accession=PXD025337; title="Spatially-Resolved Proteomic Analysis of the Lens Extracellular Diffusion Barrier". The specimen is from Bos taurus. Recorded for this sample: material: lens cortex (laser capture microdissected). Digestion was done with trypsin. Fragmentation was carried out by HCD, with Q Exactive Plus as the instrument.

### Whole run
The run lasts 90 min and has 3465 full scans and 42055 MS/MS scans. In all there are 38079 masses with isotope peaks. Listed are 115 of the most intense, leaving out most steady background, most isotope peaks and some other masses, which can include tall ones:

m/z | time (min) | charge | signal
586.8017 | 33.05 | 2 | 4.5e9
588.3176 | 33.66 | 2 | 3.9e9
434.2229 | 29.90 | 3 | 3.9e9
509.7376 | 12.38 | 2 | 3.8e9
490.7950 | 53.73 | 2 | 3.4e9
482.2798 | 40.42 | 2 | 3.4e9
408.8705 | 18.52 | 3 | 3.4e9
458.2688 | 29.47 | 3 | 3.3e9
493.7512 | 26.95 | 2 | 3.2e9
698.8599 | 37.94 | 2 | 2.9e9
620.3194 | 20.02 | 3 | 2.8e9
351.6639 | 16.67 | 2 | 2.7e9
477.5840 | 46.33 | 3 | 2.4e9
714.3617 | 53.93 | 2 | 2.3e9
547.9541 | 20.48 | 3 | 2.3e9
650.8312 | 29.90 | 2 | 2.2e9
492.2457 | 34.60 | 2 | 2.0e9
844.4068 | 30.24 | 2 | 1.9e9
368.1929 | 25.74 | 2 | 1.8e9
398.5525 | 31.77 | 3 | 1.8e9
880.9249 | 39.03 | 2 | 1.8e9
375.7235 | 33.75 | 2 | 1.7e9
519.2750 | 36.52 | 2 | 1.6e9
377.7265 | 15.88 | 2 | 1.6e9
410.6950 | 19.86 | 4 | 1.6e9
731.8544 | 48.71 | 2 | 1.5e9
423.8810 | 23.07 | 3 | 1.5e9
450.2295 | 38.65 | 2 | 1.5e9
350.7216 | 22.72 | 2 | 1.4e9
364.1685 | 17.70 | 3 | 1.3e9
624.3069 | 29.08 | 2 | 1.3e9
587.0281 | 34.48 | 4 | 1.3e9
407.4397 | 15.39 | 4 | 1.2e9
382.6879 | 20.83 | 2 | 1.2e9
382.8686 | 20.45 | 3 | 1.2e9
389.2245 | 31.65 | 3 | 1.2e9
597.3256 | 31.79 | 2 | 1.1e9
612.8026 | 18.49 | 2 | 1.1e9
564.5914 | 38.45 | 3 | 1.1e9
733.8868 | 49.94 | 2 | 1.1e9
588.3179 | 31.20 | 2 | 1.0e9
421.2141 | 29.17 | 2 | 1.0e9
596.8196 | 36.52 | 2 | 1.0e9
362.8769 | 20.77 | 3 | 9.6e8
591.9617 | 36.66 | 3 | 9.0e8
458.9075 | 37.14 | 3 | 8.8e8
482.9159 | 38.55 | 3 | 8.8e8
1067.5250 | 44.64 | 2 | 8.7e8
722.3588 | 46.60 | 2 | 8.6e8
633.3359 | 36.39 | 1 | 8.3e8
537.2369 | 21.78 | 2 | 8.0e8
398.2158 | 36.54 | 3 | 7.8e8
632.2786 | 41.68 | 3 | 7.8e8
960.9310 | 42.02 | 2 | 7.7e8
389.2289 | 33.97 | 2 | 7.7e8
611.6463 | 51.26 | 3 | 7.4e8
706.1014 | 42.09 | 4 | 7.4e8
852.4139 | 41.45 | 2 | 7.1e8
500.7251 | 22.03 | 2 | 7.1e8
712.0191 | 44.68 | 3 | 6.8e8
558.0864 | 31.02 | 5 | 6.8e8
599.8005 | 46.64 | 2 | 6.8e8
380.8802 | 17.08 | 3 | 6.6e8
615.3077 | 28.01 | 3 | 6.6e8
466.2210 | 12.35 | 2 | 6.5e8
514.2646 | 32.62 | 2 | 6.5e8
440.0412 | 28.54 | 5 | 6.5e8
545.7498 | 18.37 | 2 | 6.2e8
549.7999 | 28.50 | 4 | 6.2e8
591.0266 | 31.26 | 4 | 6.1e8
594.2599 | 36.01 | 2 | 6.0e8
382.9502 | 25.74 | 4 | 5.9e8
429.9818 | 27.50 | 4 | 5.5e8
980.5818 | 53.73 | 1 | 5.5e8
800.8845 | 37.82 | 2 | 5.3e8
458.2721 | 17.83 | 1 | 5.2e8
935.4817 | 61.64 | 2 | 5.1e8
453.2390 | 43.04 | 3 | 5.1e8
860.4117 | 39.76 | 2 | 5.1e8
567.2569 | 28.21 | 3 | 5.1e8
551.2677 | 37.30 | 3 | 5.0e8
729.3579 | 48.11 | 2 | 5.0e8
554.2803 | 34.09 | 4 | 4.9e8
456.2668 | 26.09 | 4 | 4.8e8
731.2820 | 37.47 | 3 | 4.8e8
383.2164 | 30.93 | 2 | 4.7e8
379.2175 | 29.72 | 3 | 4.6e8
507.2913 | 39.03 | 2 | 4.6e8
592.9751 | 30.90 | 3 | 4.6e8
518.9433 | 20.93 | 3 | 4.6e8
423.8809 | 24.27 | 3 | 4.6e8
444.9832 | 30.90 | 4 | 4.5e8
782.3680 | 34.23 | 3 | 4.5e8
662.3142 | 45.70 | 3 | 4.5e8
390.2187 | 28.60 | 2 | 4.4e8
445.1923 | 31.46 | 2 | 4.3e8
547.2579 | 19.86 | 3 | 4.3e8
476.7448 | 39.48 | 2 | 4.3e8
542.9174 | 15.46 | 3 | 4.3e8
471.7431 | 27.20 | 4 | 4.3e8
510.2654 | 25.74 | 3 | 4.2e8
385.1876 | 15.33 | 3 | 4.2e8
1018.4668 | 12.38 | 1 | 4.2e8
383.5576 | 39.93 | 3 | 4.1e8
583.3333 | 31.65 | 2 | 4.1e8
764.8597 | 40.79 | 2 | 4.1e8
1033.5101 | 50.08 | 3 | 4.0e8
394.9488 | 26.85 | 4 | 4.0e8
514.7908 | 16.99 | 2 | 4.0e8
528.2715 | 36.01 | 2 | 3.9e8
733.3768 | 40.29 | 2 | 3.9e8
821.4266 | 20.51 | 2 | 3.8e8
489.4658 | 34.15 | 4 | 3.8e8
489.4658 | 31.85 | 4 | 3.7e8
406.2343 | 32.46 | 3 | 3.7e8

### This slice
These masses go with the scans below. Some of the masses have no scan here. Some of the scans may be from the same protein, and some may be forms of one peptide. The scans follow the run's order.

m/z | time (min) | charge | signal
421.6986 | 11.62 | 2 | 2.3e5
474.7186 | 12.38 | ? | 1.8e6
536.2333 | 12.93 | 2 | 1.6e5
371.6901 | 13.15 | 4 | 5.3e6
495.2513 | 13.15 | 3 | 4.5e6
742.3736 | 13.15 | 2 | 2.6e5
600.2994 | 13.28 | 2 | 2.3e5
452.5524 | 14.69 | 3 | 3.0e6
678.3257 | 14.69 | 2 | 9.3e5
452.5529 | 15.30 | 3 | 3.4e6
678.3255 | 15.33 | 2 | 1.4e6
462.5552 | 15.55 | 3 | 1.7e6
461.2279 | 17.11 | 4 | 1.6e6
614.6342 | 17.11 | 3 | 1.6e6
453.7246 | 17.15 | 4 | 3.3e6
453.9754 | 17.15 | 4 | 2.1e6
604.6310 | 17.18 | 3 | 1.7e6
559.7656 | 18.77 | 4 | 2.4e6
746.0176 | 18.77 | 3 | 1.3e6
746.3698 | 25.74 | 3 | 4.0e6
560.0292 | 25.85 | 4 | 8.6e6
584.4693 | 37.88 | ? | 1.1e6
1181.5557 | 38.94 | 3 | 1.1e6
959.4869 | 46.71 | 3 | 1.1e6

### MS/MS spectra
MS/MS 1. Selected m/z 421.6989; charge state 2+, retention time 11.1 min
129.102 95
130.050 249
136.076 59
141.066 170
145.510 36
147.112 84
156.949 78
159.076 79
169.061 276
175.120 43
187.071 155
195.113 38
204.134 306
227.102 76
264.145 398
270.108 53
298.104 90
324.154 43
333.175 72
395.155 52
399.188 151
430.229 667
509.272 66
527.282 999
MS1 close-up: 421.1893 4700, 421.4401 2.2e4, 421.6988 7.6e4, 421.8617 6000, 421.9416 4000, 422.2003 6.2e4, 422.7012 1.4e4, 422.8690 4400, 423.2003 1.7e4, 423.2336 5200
Assignments:
y5	527.282
y4	430.229
y5 2+	264.145
y2	204.134
b2-H2O	169.061
b2	187.071
y1-H2O	129.102
b3-H2O	298.104
y1	147.112
a2	159.076
int. EP	227.102
y3	333.175
y5-H2O	509.272
b4-H2O	395.155
int. EPP	324.154
int. PP	195.113
Putative IDs:
* EGEPPEGK (confidence 0.99)
From: Filensin (BFSP1, Q06002)

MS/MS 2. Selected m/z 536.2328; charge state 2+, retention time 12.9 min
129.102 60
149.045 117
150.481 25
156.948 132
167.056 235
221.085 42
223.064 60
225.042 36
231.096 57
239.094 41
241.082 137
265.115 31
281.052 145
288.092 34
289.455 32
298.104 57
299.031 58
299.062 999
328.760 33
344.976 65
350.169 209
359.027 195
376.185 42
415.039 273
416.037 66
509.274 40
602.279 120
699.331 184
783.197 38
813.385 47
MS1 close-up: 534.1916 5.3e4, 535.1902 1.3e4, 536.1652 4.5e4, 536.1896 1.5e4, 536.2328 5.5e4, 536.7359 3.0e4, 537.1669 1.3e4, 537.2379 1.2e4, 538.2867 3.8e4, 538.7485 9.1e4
Assignments:
y7 2+	350.169
y7	699.331
b2-H2O	241.082
y6	602.279
b3-H2O	298.104
a2	231.096
y4	376.185
int. PPEGK	509.274
Putative IDs:
* EEGGPPEGKGD (confidence 0.90)
From: Filensin (BFSP1, Q06002)

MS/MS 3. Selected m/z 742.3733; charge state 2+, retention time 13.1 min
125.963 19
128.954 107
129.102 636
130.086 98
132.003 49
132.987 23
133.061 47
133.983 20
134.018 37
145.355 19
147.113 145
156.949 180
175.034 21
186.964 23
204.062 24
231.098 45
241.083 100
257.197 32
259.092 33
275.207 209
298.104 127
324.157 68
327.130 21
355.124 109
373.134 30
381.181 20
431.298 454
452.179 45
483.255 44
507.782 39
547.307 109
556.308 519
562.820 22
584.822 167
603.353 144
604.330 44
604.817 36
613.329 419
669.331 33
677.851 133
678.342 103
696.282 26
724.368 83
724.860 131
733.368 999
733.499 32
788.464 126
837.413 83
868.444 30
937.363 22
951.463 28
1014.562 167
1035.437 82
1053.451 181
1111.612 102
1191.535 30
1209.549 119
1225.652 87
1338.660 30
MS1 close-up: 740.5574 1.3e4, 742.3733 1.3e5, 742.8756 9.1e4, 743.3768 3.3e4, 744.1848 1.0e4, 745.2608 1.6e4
Relative to scan 2, this peptide measures about 412.28 Da heavier. Shifted by that mass, divided by the ion's charge: that scan's y4 to 788.464 (y8 here), y6 to 1014.562 (y10 here), y7 to 1111.612 (y11 here), y7 2+ to 556.308 (y11 2+ here).
Assignments:
precursor-H2O 2+	733.368
y1-H2O	129.102
y11 2+	556.308
y4	431.298
y13 2+	613.329
y2	275.207
b11	1053.451
y12 2+	584.822
y10	1014.562
y1	147.113
y6	603.353
y14 2+	677.851
b3-H2O	298.104
y8	788.464
b13	1209.549
b4-H2O	355.124
y11-H2O 2+	547.307
y11	1111.612
b2-H2O	241.083
y1-NH3	130.086
y13	1225.652
b11-H2O	1035.437
int. PPE	324.157
a2	231.098
b5-H2O	452.179
y13-H2O 2+	604.330
y10 2+	507.782
y13-NH3 2+	604.817
b2	259.092
y2-H2O	257.197
b4	373.134
b13-H2O	1191.535
b7	696.282
Putative IDs:
* EEGGPPEGKGDGVKK (confidence 0.99)
From: Filensin (BFSP1, Q06002)

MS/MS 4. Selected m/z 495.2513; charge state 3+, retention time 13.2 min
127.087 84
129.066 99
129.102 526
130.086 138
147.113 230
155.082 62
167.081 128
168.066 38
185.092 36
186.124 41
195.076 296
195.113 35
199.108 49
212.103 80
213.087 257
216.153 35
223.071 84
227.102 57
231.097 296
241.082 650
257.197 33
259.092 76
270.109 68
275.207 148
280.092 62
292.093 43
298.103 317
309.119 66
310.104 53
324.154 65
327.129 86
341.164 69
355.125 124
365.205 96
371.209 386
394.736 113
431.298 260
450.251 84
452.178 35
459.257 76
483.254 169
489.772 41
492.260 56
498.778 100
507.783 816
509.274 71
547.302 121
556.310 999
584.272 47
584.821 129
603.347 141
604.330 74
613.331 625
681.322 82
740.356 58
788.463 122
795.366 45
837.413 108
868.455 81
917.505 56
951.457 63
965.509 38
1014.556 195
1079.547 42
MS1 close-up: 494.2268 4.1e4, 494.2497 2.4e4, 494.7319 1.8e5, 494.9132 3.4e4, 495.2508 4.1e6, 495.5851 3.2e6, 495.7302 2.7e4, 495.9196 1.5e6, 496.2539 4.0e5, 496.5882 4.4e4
Same neutral mass as scan 3, at another charge and at about the same time. The peaks in common include that scan's y4, y6, y8, y10, y10 2+, y11 2+, y12 2+ and y13 2+.
Assignments:
y11 2+	556.310
y10 2+	507.783
b2-H2O	241.082
y13 2+	613.331
y1-H2O	129.102
b3-H2O	298.103
a2	231.097
y4	431.298
y1	147.113
y10	1014.556
y2	275.207
y6	603.347
y1-NH3	130.086
y12 2+	584.821
b4-H2O	355.125
y8	788.463
y11-H2O 2+	547.302
y8 2+	394.736
y10-H2O 2+	498.778
int. GP-CO	127.087
y9-H2O 2+	450.251
int. GGP	212.103
y9 2+	459.257
b2	259.092
y13-H2O 2+	604.330
int. PPEGK	509.274
int. PPE	324.154
int. GP	155.082
int. PE	227.102
y9	917.505
int. PE-CO	199.108
int. PEGKGD	584.272
int. GK	186.124
y4 2+	216.153
int. PP	195.113
b5-H2O	452.178
y2-H2O	257.197
Putative IDs:
* EEGGPPEGKGDGVKK (confidence 0.99)
From: Filensin (BFSP1, Q06002)

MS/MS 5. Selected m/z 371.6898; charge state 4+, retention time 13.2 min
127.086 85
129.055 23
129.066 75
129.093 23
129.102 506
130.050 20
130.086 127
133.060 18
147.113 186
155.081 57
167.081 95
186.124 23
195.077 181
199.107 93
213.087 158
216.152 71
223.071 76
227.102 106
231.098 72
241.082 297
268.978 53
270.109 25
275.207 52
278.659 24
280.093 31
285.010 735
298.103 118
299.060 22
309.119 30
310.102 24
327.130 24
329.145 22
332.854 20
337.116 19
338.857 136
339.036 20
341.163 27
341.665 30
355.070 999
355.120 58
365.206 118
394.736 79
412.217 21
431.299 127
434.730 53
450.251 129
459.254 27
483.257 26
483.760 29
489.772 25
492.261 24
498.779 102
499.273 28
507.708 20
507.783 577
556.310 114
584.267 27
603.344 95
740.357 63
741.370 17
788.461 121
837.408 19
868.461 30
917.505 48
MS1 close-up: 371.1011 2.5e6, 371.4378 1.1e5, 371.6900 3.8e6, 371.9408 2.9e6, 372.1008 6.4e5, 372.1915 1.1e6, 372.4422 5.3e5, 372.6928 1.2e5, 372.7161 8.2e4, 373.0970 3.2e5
Same neutral mass as scan 3, at another charge and at about the same time. The peaks in common include scan 3's y1, y2, y4, y6, y8, y10 2+ and y11 2+.
Assignments:
y10 2+	507.783
y1-H2O	129.102
b2-H2O	241.082
y1	147.113
y10 3+	338.857
y9-H2O 2+	450.251
y1-NH3	130.086
y4	431.299
y8	788.461
b3-H2O	298.103
y11 2+	556.310
y10-H2O 2+	498.779
y6	603.344
y8 2+	394.736
a2	231.098
y4 2+	216.152
b4-H2O	355.120
y2	275.207
y9	917.505
y10-NH3 2+	499.273
int. PEGKGD	584.267
y9 2+	459.254
int. GDGV	329.145
int. PEGK	412.217
Putative IDs:
* EEGGPPEGKGDGVKK (confidence 0.99)
From: Filensin (BFSP1, Q06002)

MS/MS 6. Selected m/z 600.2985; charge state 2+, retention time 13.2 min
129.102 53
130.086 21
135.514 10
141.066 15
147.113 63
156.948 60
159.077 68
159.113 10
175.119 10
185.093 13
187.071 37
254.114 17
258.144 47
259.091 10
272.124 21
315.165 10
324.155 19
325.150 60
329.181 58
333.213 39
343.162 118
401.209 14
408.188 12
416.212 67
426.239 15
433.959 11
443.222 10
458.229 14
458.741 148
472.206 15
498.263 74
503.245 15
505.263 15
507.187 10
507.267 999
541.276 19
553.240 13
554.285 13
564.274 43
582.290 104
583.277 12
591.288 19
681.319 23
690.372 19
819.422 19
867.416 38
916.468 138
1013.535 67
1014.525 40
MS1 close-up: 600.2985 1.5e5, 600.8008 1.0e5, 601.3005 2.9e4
Assignments:
y10 2+	507.267
y9 2+	458.741
y9	916.468
y10-H2O 2+	498.263
a2	159.077
y10	1013.535
y1	147.113
y1-H2O	129.102
y3	333.213
b2	187.071
y1-NH3	130.086
y7	690.372
precursor-H2O 2+	591.288
int. EPP	324.155
y8	819.422
y5	505.263
y8-H2O 2+	401.209
int. EGK	315.165
Putative IDs:
* GEPPEGKGDSVK (confidence 0.99)
From: Filensin (BFSP1, Q06002)

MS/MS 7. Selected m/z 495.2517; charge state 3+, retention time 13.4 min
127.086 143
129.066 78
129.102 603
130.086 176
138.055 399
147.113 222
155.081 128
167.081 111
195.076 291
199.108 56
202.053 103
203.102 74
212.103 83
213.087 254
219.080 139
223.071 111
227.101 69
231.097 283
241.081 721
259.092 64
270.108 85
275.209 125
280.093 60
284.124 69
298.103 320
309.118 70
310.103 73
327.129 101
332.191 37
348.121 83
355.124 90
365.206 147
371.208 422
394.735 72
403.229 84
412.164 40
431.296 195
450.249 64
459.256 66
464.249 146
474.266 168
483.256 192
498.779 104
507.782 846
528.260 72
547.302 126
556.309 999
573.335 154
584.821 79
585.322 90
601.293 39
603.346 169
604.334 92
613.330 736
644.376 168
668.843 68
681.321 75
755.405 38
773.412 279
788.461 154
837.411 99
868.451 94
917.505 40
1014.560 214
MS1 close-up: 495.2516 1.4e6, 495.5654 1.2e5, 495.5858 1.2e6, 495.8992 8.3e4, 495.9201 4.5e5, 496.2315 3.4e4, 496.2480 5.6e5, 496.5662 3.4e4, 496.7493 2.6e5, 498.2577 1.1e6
The same precursor as scan 4 and at about the same time. Shared peaks include scan 4's y8 2+, y9, y9 2+, y10, y10 2+, y11 2+, y12 2+ and y13 2+.
Assignments:
y11 2+	556.309
y10 2+	507.782
y13 2+	613.330
b2-H2O	241.081
y1-H2O	129.102
b3-H2O	298.103
a2	231.097
y1	147.113
y10	1014.560
y4	431.296
y1-NH3	130.086
y6	603.346
y8	788.461
int. GP-CO	127.086
int. GP	155.081
y11-H2O 2+	547.302
y2	275.209
y10-H2O 2+	498.779
y12 2+ iso1	585.322
b4-H2O	355.124
int. GGP	212.103
y12 2+	584.821
y8 2+	394.735
int. PEG	284.124
int. PE	227.101
y14-H2O 2+	668.843
y9 2+	459.256
b2	259.092
y9-H2O 2+	450.249
int. PE-CO	199.108
y9	917.505
Putative IDs:
* EEGGPPEGKGDGVKK (confidence 0.99)
From: Filensin (BFSP1, Q06002)

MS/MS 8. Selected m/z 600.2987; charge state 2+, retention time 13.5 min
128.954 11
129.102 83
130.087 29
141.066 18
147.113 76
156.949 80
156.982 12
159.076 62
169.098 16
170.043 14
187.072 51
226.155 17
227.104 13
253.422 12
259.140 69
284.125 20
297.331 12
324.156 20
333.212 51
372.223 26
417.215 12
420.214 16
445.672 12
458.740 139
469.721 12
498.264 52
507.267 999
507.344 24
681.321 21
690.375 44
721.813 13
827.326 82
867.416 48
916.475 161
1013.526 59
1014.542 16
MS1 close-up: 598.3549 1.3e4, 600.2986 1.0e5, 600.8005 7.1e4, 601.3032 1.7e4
The same precursor as scan 6 and at about the same time. Recurring here: scan 6's b2, y1, y3, y7, y9, y9 2+, y10 and y10 2+.
Assignments:
y10 2+	507.267
y9	916.475
y9 2+	458.740
y1-H2O	129.102
y1	147.113
a2	159.076
y10	1013.526
y10-H2O 2+	498.264
y3	333.212
b2	187.072
y7	690.375
y1-NH3	130.087
int. EPP	324.156
b3	284.125
int. EP	227.104
Putative IDs:
* GEPPEGKGDSVK (confidence 0.90)
From: Filensin (BFSP1, Q06002)

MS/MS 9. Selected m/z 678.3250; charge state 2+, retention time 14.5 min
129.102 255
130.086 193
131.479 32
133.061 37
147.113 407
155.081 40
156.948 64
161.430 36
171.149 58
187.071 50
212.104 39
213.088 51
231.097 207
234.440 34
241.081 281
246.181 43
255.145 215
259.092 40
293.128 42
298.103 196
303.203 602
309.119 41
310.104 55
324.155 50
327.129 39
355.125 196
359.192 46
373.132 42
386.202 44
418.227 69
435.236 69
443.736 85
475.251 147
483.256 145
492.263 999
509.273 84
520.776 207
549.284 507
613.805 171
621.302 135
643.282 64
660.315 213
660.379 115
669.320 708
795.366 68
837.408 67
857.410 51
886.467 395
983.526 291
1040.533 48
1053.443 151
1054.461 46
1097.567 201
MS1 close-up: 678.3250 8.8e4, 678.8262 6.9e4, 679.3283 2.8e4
Relative to scan 5, the neutral mass is about 128.09 Da lighter. Recurring here: scan 5's y1. Shifted by that mass, divided by the ion's charge: scan 5's y4 to 303.203 (y3 here), y6 to 475.251 (y5 here), y8 to 660.379 (y7 here), y10 2+ to 443.736 (y9 2+ here), y11 2+ to 492.263 (y10 2+ here).
Assignments:
y10 2+	492.263
precursor-H2O 2+	669.320
y3	303.203
y12 2+	549.284
y1	147.113
y9	886.467
y10	983.526
b2-H2O	241.081
y1-H2O	129.102
a2	231.097
y11 2+	520.776
y12	1097.567
b4-H2O	355.125
b3-H2O	298.103
y1-NH3	130.086
y13 2+	613.805
b11	1053.443
y5	475.251
y10-H2O 2+	483.256
y7	660.379
y9 2+	443.736
int. PPEGK	509.273
y4	418.227
int. PPE	324.155
int. EG	187.071
y11	1040.533
y8-H2O 2+	386.202
y2	246.181
b4	373.132
int. GP	155.081
b2	259.092
int. GGP	212.104
Putative IDs:
* EEGGPPEGKGDGVK (confidence 0.99)
From: Filensin (BFSP1, Q06002)

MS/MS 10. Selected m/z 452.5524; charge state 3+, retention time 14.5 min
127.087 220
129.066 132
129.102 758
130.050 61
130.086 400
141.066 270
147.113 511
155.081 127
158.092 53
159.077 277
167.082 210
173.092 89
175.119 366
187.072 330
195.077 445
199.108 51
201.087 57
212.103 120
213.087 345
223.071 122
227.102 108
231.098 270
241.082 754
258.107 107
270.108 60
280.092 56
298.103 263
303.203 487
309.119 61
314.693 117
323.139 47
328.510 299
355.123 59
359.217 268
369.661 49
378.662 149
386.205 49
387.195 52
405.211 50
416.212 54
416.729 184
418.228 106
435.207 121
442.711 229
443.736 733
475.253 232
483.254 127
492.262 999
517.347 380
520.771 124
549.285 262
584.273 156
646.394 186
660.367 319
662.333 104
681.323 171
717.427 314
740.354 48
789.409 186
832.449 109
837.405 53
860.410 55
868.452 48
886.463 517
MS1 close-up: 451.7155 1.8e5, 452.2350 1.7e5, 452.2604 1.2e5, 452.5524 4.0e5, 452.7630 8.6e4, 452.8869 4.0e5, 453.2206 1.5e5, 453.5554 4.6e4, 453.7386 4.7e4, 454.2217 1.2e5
The same neutral mass as scan 9, in a different charge state and at about the same time. Shared peaks include scan 9's y4, y5, y7, y9, y9 2+, y10 2+, y11 2+ and y12 2+.
Assignments:
y10 2+	492.262
y1-H2O	129.102
b2-H2O	241.082
y9 2+	443.736
y9	886.463
y1	147.113
y3	303.203
y1-NH3	130.086
int. EG	187.072
y7	660.367
int. EG-CO	159.077
a2	231.098
b3-H2O	298.103
y12 2+	549.285
y5	475.253
int. GP-CO	127.087
y8	789.409
y10-H2O 2+	483.254
int. GP	155.081
y11 2+	520.771
int. GGP	212.103
int. PE	227.102
y4	418.228
b4-H2O	355.123
int. PE-CO	199.108
y8-H2O 2+	386.205
y9-H2O	868.452
Putative IDs:
* EEGGPPEGKGDGVK (confidence 0.99)
From: Filensin (BFSP1, Q06002)

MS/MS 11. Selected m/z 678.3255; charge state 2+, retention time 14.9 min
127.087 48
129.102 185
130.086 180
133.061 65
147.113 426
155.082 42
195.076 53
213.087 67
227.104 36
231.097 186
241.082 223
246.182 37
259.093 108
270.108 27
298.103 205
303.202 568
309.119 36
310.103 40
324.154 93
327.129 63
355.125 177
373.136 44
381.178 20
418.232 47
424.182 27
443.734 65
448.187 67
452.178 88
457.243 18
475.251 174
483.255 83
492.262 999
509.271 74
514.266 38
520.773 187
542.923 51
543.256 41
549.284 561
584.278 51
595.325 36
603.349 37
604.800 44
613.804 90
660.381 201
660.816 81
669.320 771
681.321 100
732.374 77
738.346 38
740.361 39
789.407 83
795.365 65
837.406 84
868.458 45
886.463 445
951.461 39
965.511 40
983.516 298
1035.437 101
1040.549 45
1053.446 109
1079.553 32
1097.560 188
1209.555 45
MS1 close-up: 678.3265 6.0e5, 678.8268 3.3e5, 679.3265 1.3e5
The same precursor as scan 9 and at about the same time. The peaks in common include scan 9's y9, y9 2+, y10, y10 2+, y11 2+, y12, y12 2+ and y13 2+.
Assignments:
y10 2+	492.262
precursor-H2O 2+	669.320
y3	303.202
y12 2+	549.284
y9	886.463
y1	147.113
y10	983.516
b2-H2O	241.082
b3-H2O	298.103
y12	1097.560
y11 2+	520.773
a2	231.097
y1-H2O	129.102
y1-NH3	130.086
b4-H2O	355.125
y5	475.251
b11	1053.446
b2	259.093
b11-H2O	1035.437
int. PPE	324.154
y13 2+	613.804
b5-H2O	452.178
y10-H2O 2+	483.255
y8	789.407
int. PPEGK	509.271
y9 2+	443.734
int. GP-CO	127.087
y4	418.232
y9-H2O	868.458
b4	373.136
y13-H2O 2+	604.800
int. GP	155.082
y10-H2O	965.511
y6	603.349
y2	246.182
int. PE	227.104
y12-H2O	1079.553
int. GPPE	381.178
y5-H2O	457.243
Putative IDs:
* EEGGPPEGKGDGVK (confidence 0.99)
From: Filensin (BFSP1, Q06002)

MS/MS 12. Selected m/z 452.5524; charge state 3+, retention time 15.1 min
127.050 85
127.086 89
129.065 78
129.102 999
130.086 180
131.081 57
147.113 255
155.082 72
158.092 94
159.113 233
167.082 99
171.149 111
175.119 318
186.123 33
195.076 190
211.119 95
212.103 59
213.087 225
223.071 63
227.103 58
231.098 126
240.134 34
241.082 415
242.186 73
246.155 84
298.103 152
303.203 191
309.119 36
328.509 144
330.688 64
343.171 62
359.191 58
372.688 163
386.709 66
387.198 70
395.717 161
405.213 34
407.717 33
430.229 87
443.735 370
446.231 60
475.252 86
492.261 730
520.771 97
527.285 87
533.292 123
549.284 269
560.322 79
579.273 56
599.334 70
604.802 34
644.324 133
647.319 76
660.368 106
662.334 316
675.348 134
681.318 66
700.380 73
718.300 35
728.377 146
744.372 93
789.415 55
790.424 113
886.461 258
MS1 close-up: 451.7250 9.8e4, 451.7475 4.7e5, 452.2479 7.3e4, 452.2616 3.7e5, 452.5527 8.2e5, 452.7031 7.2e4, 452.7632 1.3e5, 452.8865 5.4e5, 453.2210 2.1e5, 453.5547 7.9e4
Same precursor as scan 10. The peaks in common include that scan's y5, y7, y8, y9, y9 2+, y10 2+, y11 2+ and y12 2+.
Assignments:
y1-H2O	129.102
y10 2+	492.261
b2-H2O	241.082
y9 2+	443.735
y12 2+	549.284
y9	886.461
y1	147.113
y3	303.203
y1-NH3	130.086
b3-H2O	298.103
a2	231.098
y7	660.368
y11 2+	520.771
y5	475.252
y7 2+	330.688
int. GGP	212.103
y8	789.415
y13-H2O 2+	604.802
Putative IDs:
* EEGGPPEGKGDGVK (confidence 0.99)
From: Filensin (BFSP1, Q06002)

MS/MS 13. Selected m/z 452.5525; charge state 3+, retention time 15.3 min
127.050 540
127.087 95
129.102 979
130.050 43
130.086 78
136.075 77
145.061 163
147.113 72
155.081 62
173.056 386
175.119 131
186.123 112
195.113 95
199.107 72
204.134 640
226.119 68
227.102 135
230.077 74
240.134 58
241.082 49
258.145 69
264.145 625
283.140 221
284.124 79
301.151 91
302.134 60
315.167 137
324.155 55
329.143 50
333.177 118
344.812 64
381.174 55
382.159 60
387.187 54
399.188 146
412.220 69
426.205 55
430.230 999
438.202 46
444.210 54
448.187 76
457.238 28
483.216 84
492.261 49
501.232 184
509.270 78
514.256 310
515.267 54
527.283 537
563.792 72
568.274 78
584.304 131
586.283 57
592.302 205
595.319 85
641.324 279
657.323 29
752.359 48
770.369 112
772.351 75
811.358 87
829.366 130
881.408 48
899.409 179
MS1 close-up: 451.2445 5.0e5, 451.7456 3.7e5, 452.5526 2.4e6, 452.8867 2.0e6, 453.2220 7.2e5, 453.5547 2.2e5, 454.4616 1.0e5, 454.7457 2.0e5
Assignments:
y4	430.230
y1-H2O	129.102
y2	204.134
y5 2+	264.145
y5	527.283
b2	173.056
y10 2+	514.256
y7	641.324
y12 2+	592.302
y9	899.409
a2	145.061
y3-H2O	315.167
int. PE	227.102
y6	584.304
b9	829.366
y3	333.177
y2-H2O	186.123
y8	770.369
int. GP-CO	127.087
int. PP	195.113
a4	301.151
b9-H2O	811.358
int. PEG	284.124
y1-NH3	130.086
b6-H2O	568.274
y5-H2O	509.270
b8	772.351
b3	230.077
y11 2+	563.792
y1	147.113
int. PE-CO	199.107
int. KE	258.145
y4-H2O	412.220
int. GP	155.081
int. KE-H2O	240.134
b6	586.283
int. PPE	324.155
int. GPPE	381.174
int. KEEG	444.210
int. KEE	387.187
b4	329.143
y9-H2O	881.408
y8-H2O	752.359
b5	457.238
Putative IDs:
* GDGVKEEGGPPEGK (confidence 0.99)
From: Filensin (BFSP1, Q06002)

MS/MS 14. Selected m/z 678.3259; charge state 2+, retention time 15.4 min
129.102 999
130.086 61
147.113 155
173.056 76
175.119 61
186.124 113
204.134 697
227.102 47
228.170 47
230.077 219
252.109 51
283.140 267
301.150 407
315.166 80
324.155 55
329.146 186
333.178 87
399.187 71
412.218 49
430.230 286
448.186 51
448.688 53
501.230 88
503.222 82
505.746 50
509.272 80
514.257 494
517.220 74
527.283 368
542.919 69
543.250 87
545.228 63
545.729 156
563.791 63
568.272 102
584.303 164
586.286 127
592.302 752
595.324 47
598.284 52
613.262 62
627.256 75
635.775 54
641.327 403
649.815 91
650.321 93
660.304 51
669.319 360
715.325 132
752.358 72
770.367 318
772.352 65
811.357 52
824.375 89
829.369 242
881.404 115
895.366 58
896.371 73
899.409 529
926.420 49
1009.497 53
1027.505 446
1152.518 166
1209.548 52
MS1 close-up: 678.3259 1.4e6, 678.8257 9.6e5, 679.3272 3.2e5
The same neutral mass as scan 13, in a different charge state and at about the same time. Recurring here: that scan's y5, y6, y7, y8, y9, y10 2+, y11 2+ and y12 2+.
Assignments:
y1-H2O	129.102
y12 2+	592.302
y2	204.134
y9	899.409
y10 2+	514.257
y10	1027.505
a4	301.150
y7	641.327
y5	527.283
precursor-H2O 2+	669.319
y8	770.367
y4	430.230
b9	829.369
b3	230.077
b4	329.146
b12	1152.518
y6	584.303
y1	147.113
b7	715.325
b6	586.286
y9-H2O	881.404
y2-H2O	186.124
b6-H2O	568.272
y13 2+ iso1	650.321
y13 2+	649.815
y3	333.178
y3-H2O	315.166
y5-H2O	509.272
b2	173.056
y8-H2O	752.358
b8	772.352
y11 2+	563.791
y1-NH3	130.086
int. PPE	324.155
y10-H2O	1009.497
b13	1209.548
b9-H2O	811.357
y10-NH3 2+	505.746
b10	926.420
y4-H2O	412.218
int. PE	227.102
int. VK	228.170
Putative IDs:
* GDGVKEEGGPPEGK (confidence 0.99)
From: Filensin (BFSP1, Q06002)

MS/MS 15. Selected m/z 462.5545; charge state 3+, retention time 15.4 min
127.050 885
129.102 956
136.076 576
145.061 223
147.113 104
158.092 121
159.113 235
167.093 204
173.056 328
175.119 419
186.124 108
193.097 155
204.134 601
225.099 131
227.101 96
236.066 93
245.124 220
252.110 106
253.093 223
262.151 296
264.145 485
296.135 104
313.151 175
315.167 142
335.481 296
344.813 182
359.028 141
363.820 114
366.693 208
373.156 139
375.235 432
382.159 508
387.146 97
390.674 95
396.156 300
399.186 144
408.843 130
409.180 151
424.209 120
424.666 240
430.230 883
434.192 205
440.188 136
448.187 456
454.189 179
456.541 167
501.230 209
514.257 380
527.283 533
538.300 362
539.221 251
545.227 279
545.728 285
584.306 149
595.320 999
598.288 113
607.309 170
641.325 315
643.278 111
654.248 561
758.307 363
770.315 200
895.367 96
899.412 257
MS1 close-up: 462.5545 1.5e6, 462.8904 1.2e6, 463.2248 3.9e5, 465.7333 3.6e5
Assignments:
y1-H2O	129.102
y4	430.230
y2	204.134
y5	527.283
y5 2+	264.145
y10 2+	514.257
b2	173.056
y7	641.325
y9	899.412
a2	145.061
y3 2+	167.093
y12 2+	607.309
y6	584.306
y3-H2O	315.167
b6-H2O	598.288
y2-H2O	186.124
y1	147.113
Putative IDs:
* GDSVKEEGGPPEGK (confidence 0.90)
From: Filensin (BFSP1, Q06002)

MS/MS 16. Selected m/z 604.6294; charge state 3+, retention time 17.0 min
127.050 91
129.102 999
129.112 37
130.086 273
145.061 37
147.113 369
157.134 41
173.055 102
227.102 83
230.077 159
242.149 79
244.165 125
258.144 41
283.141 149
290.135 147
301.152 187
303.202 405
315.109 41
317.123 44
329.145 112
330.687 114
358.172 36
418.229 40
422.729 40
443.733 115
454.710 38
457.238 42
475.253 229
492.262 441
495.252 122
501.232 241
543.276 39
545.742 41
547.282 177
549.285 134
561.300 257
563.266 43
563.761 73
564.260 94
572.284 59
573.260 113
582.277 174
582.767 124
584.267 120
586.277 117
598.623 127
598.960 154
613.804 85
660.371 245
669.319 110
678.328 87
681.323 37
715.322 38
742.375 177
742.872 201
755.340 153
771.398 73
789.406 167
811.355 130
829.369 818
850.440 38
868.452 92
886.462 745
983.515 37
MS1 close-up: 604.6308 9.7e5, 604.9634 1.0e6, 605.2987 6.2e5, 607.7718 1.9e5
Compared with scan 14, the neutral mass is about 456.23 Da heavier. Shared peaks include that scan's b2, b3, b4, b6, b7, b9 and y1. Moved by the same mass, divided by the ion's charge: that scan's y2 to 660.371 (y7 here), y3 to 789.406 (y8 here), y4 to 886.462 (y9 here), y5 to 983.515 (y10 here), y10 2+ to 742.375 (y15 2+ here).
Assignments:
y1-H2O	129.102
b9	829.369
y9	886.462
y10 2+	492.262
y3	303.202
y1	147.113
y1-NH3	130.086
y7	660.371
y5	475.253
y15 2+ iso1	742.872
a4	301.152
y15 2+	742.375
y17 3+	547.282
y8	789.406
b3	230.077
precursor-NH3 3+	598.960
b16 2+	755.340
y12 2+	549.285
b9-H2O	811.355
precursor-H2O 3+	598.623
int. PEGKGD	584.267
b6	586.277
y9 2+	443.733
y7 2+	330.687
b4	329.145
b14 2+	669.319
b2	173.055
y9-H2O	868.452
y14 2+	678.328
y13 2+	613.804
int. PE	227.102
y8-H2O	771.398
b5	457.238
int. KE	258.144
y4	418.229
b7	715.322
b10-H2O 2+	454.710
y10	983.515
a2	145.061
b7 2+	358.172
Putative IDs:
* GDGVKEEGGPPEGKGDGVK (confidence 0.99)
From: Filensin (BFSP1, Q06002)

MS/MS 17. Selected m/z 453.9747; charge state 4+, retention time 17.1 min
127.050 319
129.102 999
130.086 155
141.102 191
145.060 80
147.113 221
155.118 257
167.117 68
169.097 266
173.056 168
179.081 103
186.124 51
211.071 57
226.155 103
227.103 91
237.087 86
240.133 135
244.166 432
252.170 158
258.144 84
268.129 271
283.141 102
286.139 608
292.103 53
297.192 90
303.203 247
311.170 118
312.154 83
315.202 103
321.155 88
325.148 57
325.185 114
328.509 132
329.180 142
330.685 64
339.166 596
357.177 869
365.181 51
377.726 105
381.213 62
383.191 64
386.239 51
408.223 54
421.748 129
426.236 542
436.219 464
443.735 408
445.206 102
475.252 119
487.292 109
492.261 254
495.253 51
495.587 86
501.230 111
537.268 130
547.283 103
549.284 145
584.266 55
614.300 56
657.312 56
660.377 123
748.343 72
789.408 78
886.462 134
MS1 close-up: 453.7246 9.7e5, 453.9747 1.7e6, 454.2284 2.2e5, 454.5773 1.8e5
Assignments:
y1-H2O	129.102
y9 2+	443.735
y10 2+	492.261
y3	303.203
y1	147.113
b2	173.056
y1-NH3	130.086
y12 2+	549.284
y9	886.462
y10 3+	328.509
y7	660.377
y5	475.252
y17 3+	547.283
y15 3+ iso1	495.587
a2	145.060
y8	789.408
y7 2+	330.685
int. PEGKGD	584.266
y15 3+	495.253
Putative IDs:
* GDGVKEEGGPPEGKGDGVK isolated at M+1 (confidence 0.99)
From: Filensin (BFSP1, Q06002)

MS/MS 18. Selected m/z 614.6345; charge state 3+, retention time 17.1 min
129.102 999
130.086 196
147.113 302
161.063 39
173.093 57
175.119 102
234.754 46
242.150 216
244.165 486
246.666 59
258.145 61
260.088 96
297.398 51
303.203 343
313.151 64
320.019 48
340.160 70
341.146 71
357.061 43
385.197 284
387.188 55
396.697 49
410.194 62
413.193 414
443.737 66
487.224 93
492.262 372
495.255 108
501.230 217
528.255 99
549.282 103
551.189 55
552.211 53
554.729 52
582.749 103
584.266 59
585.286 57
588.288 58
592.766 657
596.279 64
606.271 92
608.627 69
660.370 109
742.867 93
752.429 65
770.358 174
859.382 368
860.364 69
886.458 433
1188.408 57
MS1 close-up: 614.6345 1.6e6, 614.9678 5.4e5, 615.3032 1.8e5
Compared with scan 15, this peptide measures about 456.24 Da heavier. The peaks in common include scan 15's y1. Shifted by that mass, divided by the ion's charge: scan 15's y2 to 660.370 (y7 here), y4 to 886.458 (y9 here), y5 2+ to 492.262 (y10 2+ here).
Assignments:
y1-H2O	129.102
y9	886.458
y10 2+	492.262
b9	859.382
y3	303.203
y1	147.113
y1-NH3	130.086
b16 2+	770.358
y7	660.370
y12 2+	549.282
b3	260.088
b4-H2O	341.146
precursor-H2O 3+	608.627
y9 2+	443.737
int. PEGKGD	584.266
int. KEE	387.188
Putative IDs:
* GDSVKEEGGPPEGKGDGVK (confidence 0.90)
From: Filensin (BFSP1, Q06002)

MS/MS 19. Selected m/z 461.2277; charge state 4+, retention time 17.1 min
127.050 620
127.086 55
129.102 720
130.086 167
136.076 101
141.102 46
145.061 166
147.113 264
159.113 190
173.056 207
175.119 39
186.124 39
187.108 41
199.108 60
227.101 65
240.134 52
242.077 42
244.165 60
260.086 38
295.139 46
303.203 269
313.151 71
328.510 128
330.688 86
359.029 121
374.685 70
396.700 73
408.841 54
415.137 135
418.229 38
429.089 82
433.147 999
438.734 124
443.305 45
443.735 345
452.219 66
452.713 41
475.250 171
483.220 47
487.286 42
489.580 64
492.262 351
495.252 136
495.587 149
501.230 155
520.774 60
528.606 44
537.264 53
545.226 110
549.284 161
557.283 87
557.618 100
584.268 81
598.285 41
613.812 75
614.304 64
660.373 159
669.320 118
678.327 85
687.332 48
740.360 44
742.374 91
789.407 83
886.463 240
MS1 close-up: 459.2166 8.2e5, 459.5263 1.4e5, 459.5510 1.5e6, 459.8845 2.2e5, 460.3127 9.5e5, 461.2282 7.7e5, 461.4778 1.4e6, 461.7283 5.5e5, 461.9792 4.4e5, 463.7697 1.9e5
Same neutral mass as scan 18, in a different charge state and at about the same time. Recurring here: that scan's b3, y1, y3, y7, y9, y9 2+, y10 2+ and y12 2+.
Assignments:
y1-H2O	129.102
y10 2+	492.262
y9 2+	443.735
y3	303.203
y1	147.113
y9	886.463
b2	173.056
int. SV-CO	159.113
y5	475.250
y1-NH3	130.086
a2	145.061
y12 2+	549.284
y7	660.373
y15 3+ iso1	495.587
y15 3+	495.252
y10 3+	328.510
y14-H2O 2+	669.320
y17 3+ iso1	557.618
y15 2+	742.374
y17 3+	557.283
y7 2+	330.688
y14 2+	678.327
y8	789.407
int. PEGKGD	584.268
int. PE	227.101
y11 2+	520.774
int. PE-CO	199.108
b3-H2O	242.077
int. SV	187.108
b6-H2O	598.285
int. GK	186.124
b3	260.086
y4	418.229
Putative IDs:
* GDSVKEEGGPPEGKGDGVK (confidence 0.99)
From: Filensin (BFSP1, Q06002)

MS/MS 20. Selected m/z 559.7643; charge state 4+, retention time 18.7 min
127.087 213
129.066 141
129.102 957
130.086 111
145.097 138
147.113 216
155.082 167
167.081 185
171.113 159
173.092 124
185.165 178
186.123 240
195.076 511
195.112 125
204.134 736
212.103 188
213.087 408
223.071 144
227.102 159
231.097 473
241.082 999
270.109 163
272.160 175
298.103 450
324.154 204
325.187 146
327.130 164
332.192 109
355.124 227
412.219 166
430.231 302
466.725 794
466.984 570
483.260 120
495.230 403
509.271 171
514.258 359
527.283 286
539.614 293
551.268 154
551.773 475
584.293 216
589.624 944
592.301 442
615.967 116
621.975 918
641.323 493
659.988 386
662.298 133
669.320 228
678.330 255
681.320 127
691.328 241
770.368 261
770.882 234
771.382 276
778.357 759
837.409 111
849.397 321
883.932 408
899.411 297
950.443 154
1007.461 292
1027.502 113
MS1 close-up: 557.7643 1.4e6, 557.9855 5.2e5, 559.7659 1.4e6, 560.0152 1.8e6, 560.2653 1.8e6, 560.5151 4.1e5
Against scan 14, the neutral mass is about 880.39 Da heavier. Shared peaks include scan 14's y4, y5, y7, y8, y9, y10, y10 2+ and y12 2+.
Assignments:
b2-H2O	241.082
y1-H2O	129.102
y18 3+	589.624
y19 3+	621.975
y2	204.134
y7	641.323
a2	231.097
b3-H2O	298.103
y12 2+	592.301
y18 2+	883.932
y21 3+	659.988
y10 2+	514.258
y4	430.231
y9	899.411
y5	527.283
y16 2+ iso1	771.382
y8	770.368
y14 2+	678.330
y2-H2O	186.123
y16 2+	770.882
b14 2+	669.320
b4-H2O	355.124
y1	147.113
int. GP-CO	127.087
int. PPE	324.154
int. GGP	212.103
y5-H2O	509.271
int. GP	155.082
y4-H2O	412.219
int. PE	227.102
int. PP	195.112
y10	1027.502
y1-NH3	130.086
Putative IDs:
* EEGGPPEGKGDGVKEEGGPPEGK (confidence 0.99)
From: Filensin (BFSP1, Q06002)

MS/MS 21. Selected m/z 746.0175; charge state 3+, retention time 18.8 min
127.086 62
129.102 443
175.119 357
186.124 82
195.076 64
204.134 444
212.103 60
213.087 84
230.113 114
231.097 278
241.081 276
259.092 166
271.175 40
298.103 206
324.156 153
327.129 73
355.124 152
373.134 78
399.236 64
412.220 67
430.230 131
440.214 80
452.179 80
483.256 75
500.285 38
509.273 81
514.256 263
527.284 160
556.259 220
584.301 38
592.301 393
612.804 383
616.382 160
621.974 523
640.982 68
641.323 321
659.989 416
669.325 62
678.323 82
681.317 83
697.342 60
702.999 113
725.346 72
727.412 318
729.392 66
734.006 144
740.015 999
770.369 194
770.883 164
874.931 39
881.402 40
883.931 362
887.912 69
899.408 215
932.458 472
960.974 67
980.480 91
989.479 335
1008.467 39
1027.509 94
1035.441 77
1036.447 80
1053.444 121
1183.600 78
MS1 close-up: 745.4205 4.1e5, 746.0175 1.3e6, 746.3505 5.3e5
Same neutral mass as scan 20, in a different charge state and at about the same time. The peaks in common include scan 20's y9, y10, y10 2+, y12 2+, y14 2+, y16 2+, y18 2+ and y21 3+.
Assignments:
precursor-H2O 3+	740.015
y19 2+	932.458
y2	204.134
y1-H2O	129.102
y21 3+	659.989
y12 2+	592.301
y18 2+	883.931
y21 2+	989.479
y7	641.323
a2	231.097
b2-H2O	241.081
y10 2+	514.256
y9	899.408
b3-H2O	298.103
y8	770.369
b2	259.092
y16 2+	770.883
y5	527.284
int. PPE	324.156
b4-H2O	355.124
y4	430.230
b11	1053.444
y22 3+	702.999
y10	1027.509
y21-H2O 2+	980.480
y2-H2O	186.124
y14 2+	678.323
y5-H2O	509.273
b11-H2O iso1	1036.447
b5-H2O	452.179
y12	1183.600
b4	373.134
b11-H2O	1035.441
y20 3+	640.982
y20 2+	960.974
y4-H2O	412.220
b14 2+	669.325
int. GGP	212.103
b9	881.402
y18-H2O 2+	874.931
y6	584.301
Putative IDs:
* EEGGPPEGKGDGVKEEGGPPEGK (confidence 0.99)
From: Filensin (BFSP1, Q06002)

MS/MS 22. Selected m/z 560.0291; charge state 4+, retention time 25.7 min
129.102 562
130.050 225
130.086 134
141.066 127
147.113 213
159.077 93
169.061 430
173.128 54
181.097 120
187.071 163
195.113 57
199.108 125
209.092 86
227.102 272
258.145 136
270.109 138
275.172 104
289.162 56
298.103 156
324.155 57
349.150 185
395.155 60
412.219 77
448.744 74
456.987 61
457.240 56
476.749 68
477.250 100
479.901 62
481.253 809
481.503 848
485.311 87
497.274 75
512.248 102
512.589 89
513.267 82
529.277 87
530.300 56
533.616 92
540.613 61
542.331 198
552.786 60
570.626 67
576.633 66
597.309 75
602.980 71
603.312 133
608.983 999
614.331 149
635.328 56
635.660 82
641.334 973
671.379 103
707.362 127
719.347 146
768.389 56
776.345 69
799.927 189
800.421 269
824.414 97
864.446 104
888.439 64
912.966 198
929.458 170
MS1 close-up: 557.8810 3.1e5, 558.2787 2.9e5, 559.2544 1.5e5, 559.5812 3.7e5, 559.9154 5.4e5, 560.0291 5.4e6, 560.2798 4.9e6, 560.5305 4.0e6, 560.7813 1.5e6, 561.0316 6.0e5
Assignments:
y17 3+	608.983
y18 3+	641.334
y18 4+ iso1	481.503
y18 4+	481.253
y1-H2O	129.102
b2-H2O	169.061
int. EP	227.102
y7	800.421
y1	147.113
y5	542.331
y17 2+	912.966
y15 2+	799.927
y8	929.458
b2	187.071
b3-H2O	298.103
y11 2+	614.331
b14 2+	719.347
y2-NH3	258.145
y1-NH3	130.086
y13 2+	707.362
int. EP-CO	199.108
y2	275.172
y16 2+	864.446
y6	671.379
a2	159.077
y15 3+	533.616
y9 2+	529.277
y4	485.311
int. EP-H2O	209.092
int. PEGK	412.219
y16 3+	576.633
b14 3+	479.901
b4-H2O	395.155
int. PP	195.113
int. EPP	324.155
Putative IDs:
* EGEPPEGKGEGLKEEEGPLQK (confidence 0.99)
From: Filensin (BFSP1, Q06002)

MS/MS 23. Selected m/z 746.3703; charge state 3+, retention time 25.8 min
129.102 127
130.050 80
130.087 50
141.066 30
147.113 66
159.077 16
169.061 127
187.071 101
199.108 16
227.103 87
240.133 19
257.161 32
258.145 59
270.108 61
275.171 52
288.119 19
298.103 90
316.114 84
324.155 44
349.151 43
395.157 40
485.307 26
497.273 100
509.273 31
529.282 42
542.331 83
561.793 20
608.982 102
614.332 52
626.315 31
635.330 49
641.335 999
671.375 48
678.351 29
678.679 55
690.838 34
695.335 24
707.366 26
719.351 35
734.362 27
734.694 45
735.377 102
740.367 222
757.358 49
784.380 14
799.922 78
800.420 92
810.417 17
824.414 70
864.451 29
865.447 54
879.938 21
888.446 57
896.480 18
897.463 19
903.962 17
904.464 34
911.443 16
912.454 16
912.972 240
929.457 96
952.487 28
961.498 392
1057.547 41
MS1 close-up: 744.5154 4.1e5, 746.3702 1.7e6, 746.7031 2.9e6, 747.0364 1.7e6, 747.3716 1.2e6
The same neutral mass as scan 22, in a different charge state and at about the same time. Recurring here: scan 22's y8, y9 2+, y11 2+, y13 2+, y15 2+, y16 2+, y17 2+ and y18 3+.
Assignments:
y18 3+	641.335
y18 2+	961.498
y17 2+	912.972
precursor-H2O 3+	740.367
y1-H2O	129.102
b2-H2O	169.061
b2	187.071
y8	929.457
y7	800.420
b3-H2O	298.103
int. EP	227.103
b3	316.114
y5	542.331
y15 2+	799.922
y1	147.113
y2-NH3	258.145
y11 2+	614.332
y2	275.171
y1-NH3	130.087
y6	671.375
int. EPP	324.155
y9 2+	529.282
y9	1057.547
b4-H2O	395.157
b14 2+	719.351
y17-NH3 2+	904.464
y2-H2O	257.161
int. PPEGK	509.273
y16 2+	864.451
y18-H2O 2+	952.487
y13 2+	707.366
y4	485.307
a3	288.119
y17-H2O 2+	903.962
y8-H2O iso1	912.454
a2	159.077
int. EP-CO	199.108
y8-H2O	911.443
Putative IDs:
* EGEPPEGKGEGLKEEEGPLQK (confidence 0.99)
From: Filensin (BFSP1, Q06002)

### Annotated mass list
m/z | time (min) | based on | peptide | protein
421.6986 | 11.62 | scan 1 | EGEPPEGK | BFSP1
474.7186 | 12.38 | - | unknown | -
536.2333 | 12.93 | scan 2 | EEGGPPEGKGD | BFSP1
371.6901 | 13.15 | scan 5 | EEGGPPEGKGDGVKK | BFSP1
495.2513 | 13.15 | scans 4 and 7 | EEGGPPEGKGDGVKK | BFSP1
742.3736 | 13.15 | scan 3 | EEGGPPEGKGDGVKK | BFSP1
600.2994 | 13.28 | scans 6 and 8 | GEPPEGKGDSVK | BFSP1
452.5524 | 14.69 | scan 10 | EEGGPPEGKGDGVK | BFSP1
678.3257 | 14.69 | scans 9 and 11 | EEGGPPEGKGDGVK | BFSP1
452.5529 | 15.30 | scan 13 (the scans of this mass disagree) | GDGVKEEGGPPEGK | BFSP1
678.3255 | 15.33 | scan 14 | GDGVKEEGGPPEGK | BFSP1
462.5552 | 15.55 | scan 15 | GDSVKEEGGPPEGK | BFSP1
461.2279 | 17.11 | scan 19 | GDSVKEEGGPPEGKGDGVK | BFSP1
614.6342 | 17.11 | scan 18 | GDSVKEEGGPPEGKGDGVK | BFSP1
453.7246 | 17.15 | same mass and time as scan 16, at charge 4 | GDGVKEEGGPPEGKGDGVK | BFSP1
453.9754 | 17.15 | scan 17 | GDGVKEEGGPPEGKGDGVK isolated at M+1 | BFSP1
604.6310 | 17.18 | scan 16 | GDGVKEEGGPPEGKGDGVK | BFSP1
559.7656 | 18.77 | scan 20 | EEGGPPEGKGDGVKEEGGPPEGK | BFSP1
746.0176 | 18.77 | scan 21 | EEGGPPEGKGDGVKEEGGPPEGK | BFSP1
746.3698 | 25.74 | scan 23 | EGEPPEGKGEGLKEEEGPLQK | BFSP1
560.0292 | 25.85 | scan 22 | EGEPPEGKGEGLKEEEGPLQK | BFSP1
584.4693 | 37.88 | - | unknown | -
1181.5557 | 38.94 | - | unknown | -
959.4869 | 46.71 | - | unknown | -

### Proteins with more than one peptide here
- Scans 1, 2, 3, 4, 5, 6, 7, 8, 9, 10, 11, 12, 13, 14, 15, 16, 17, 18, 19, 20, 21, 22 and 23: 11 peptides of Filensin (BFSP1, Q06002). These scans cover residues 545-620 of its 757 residues.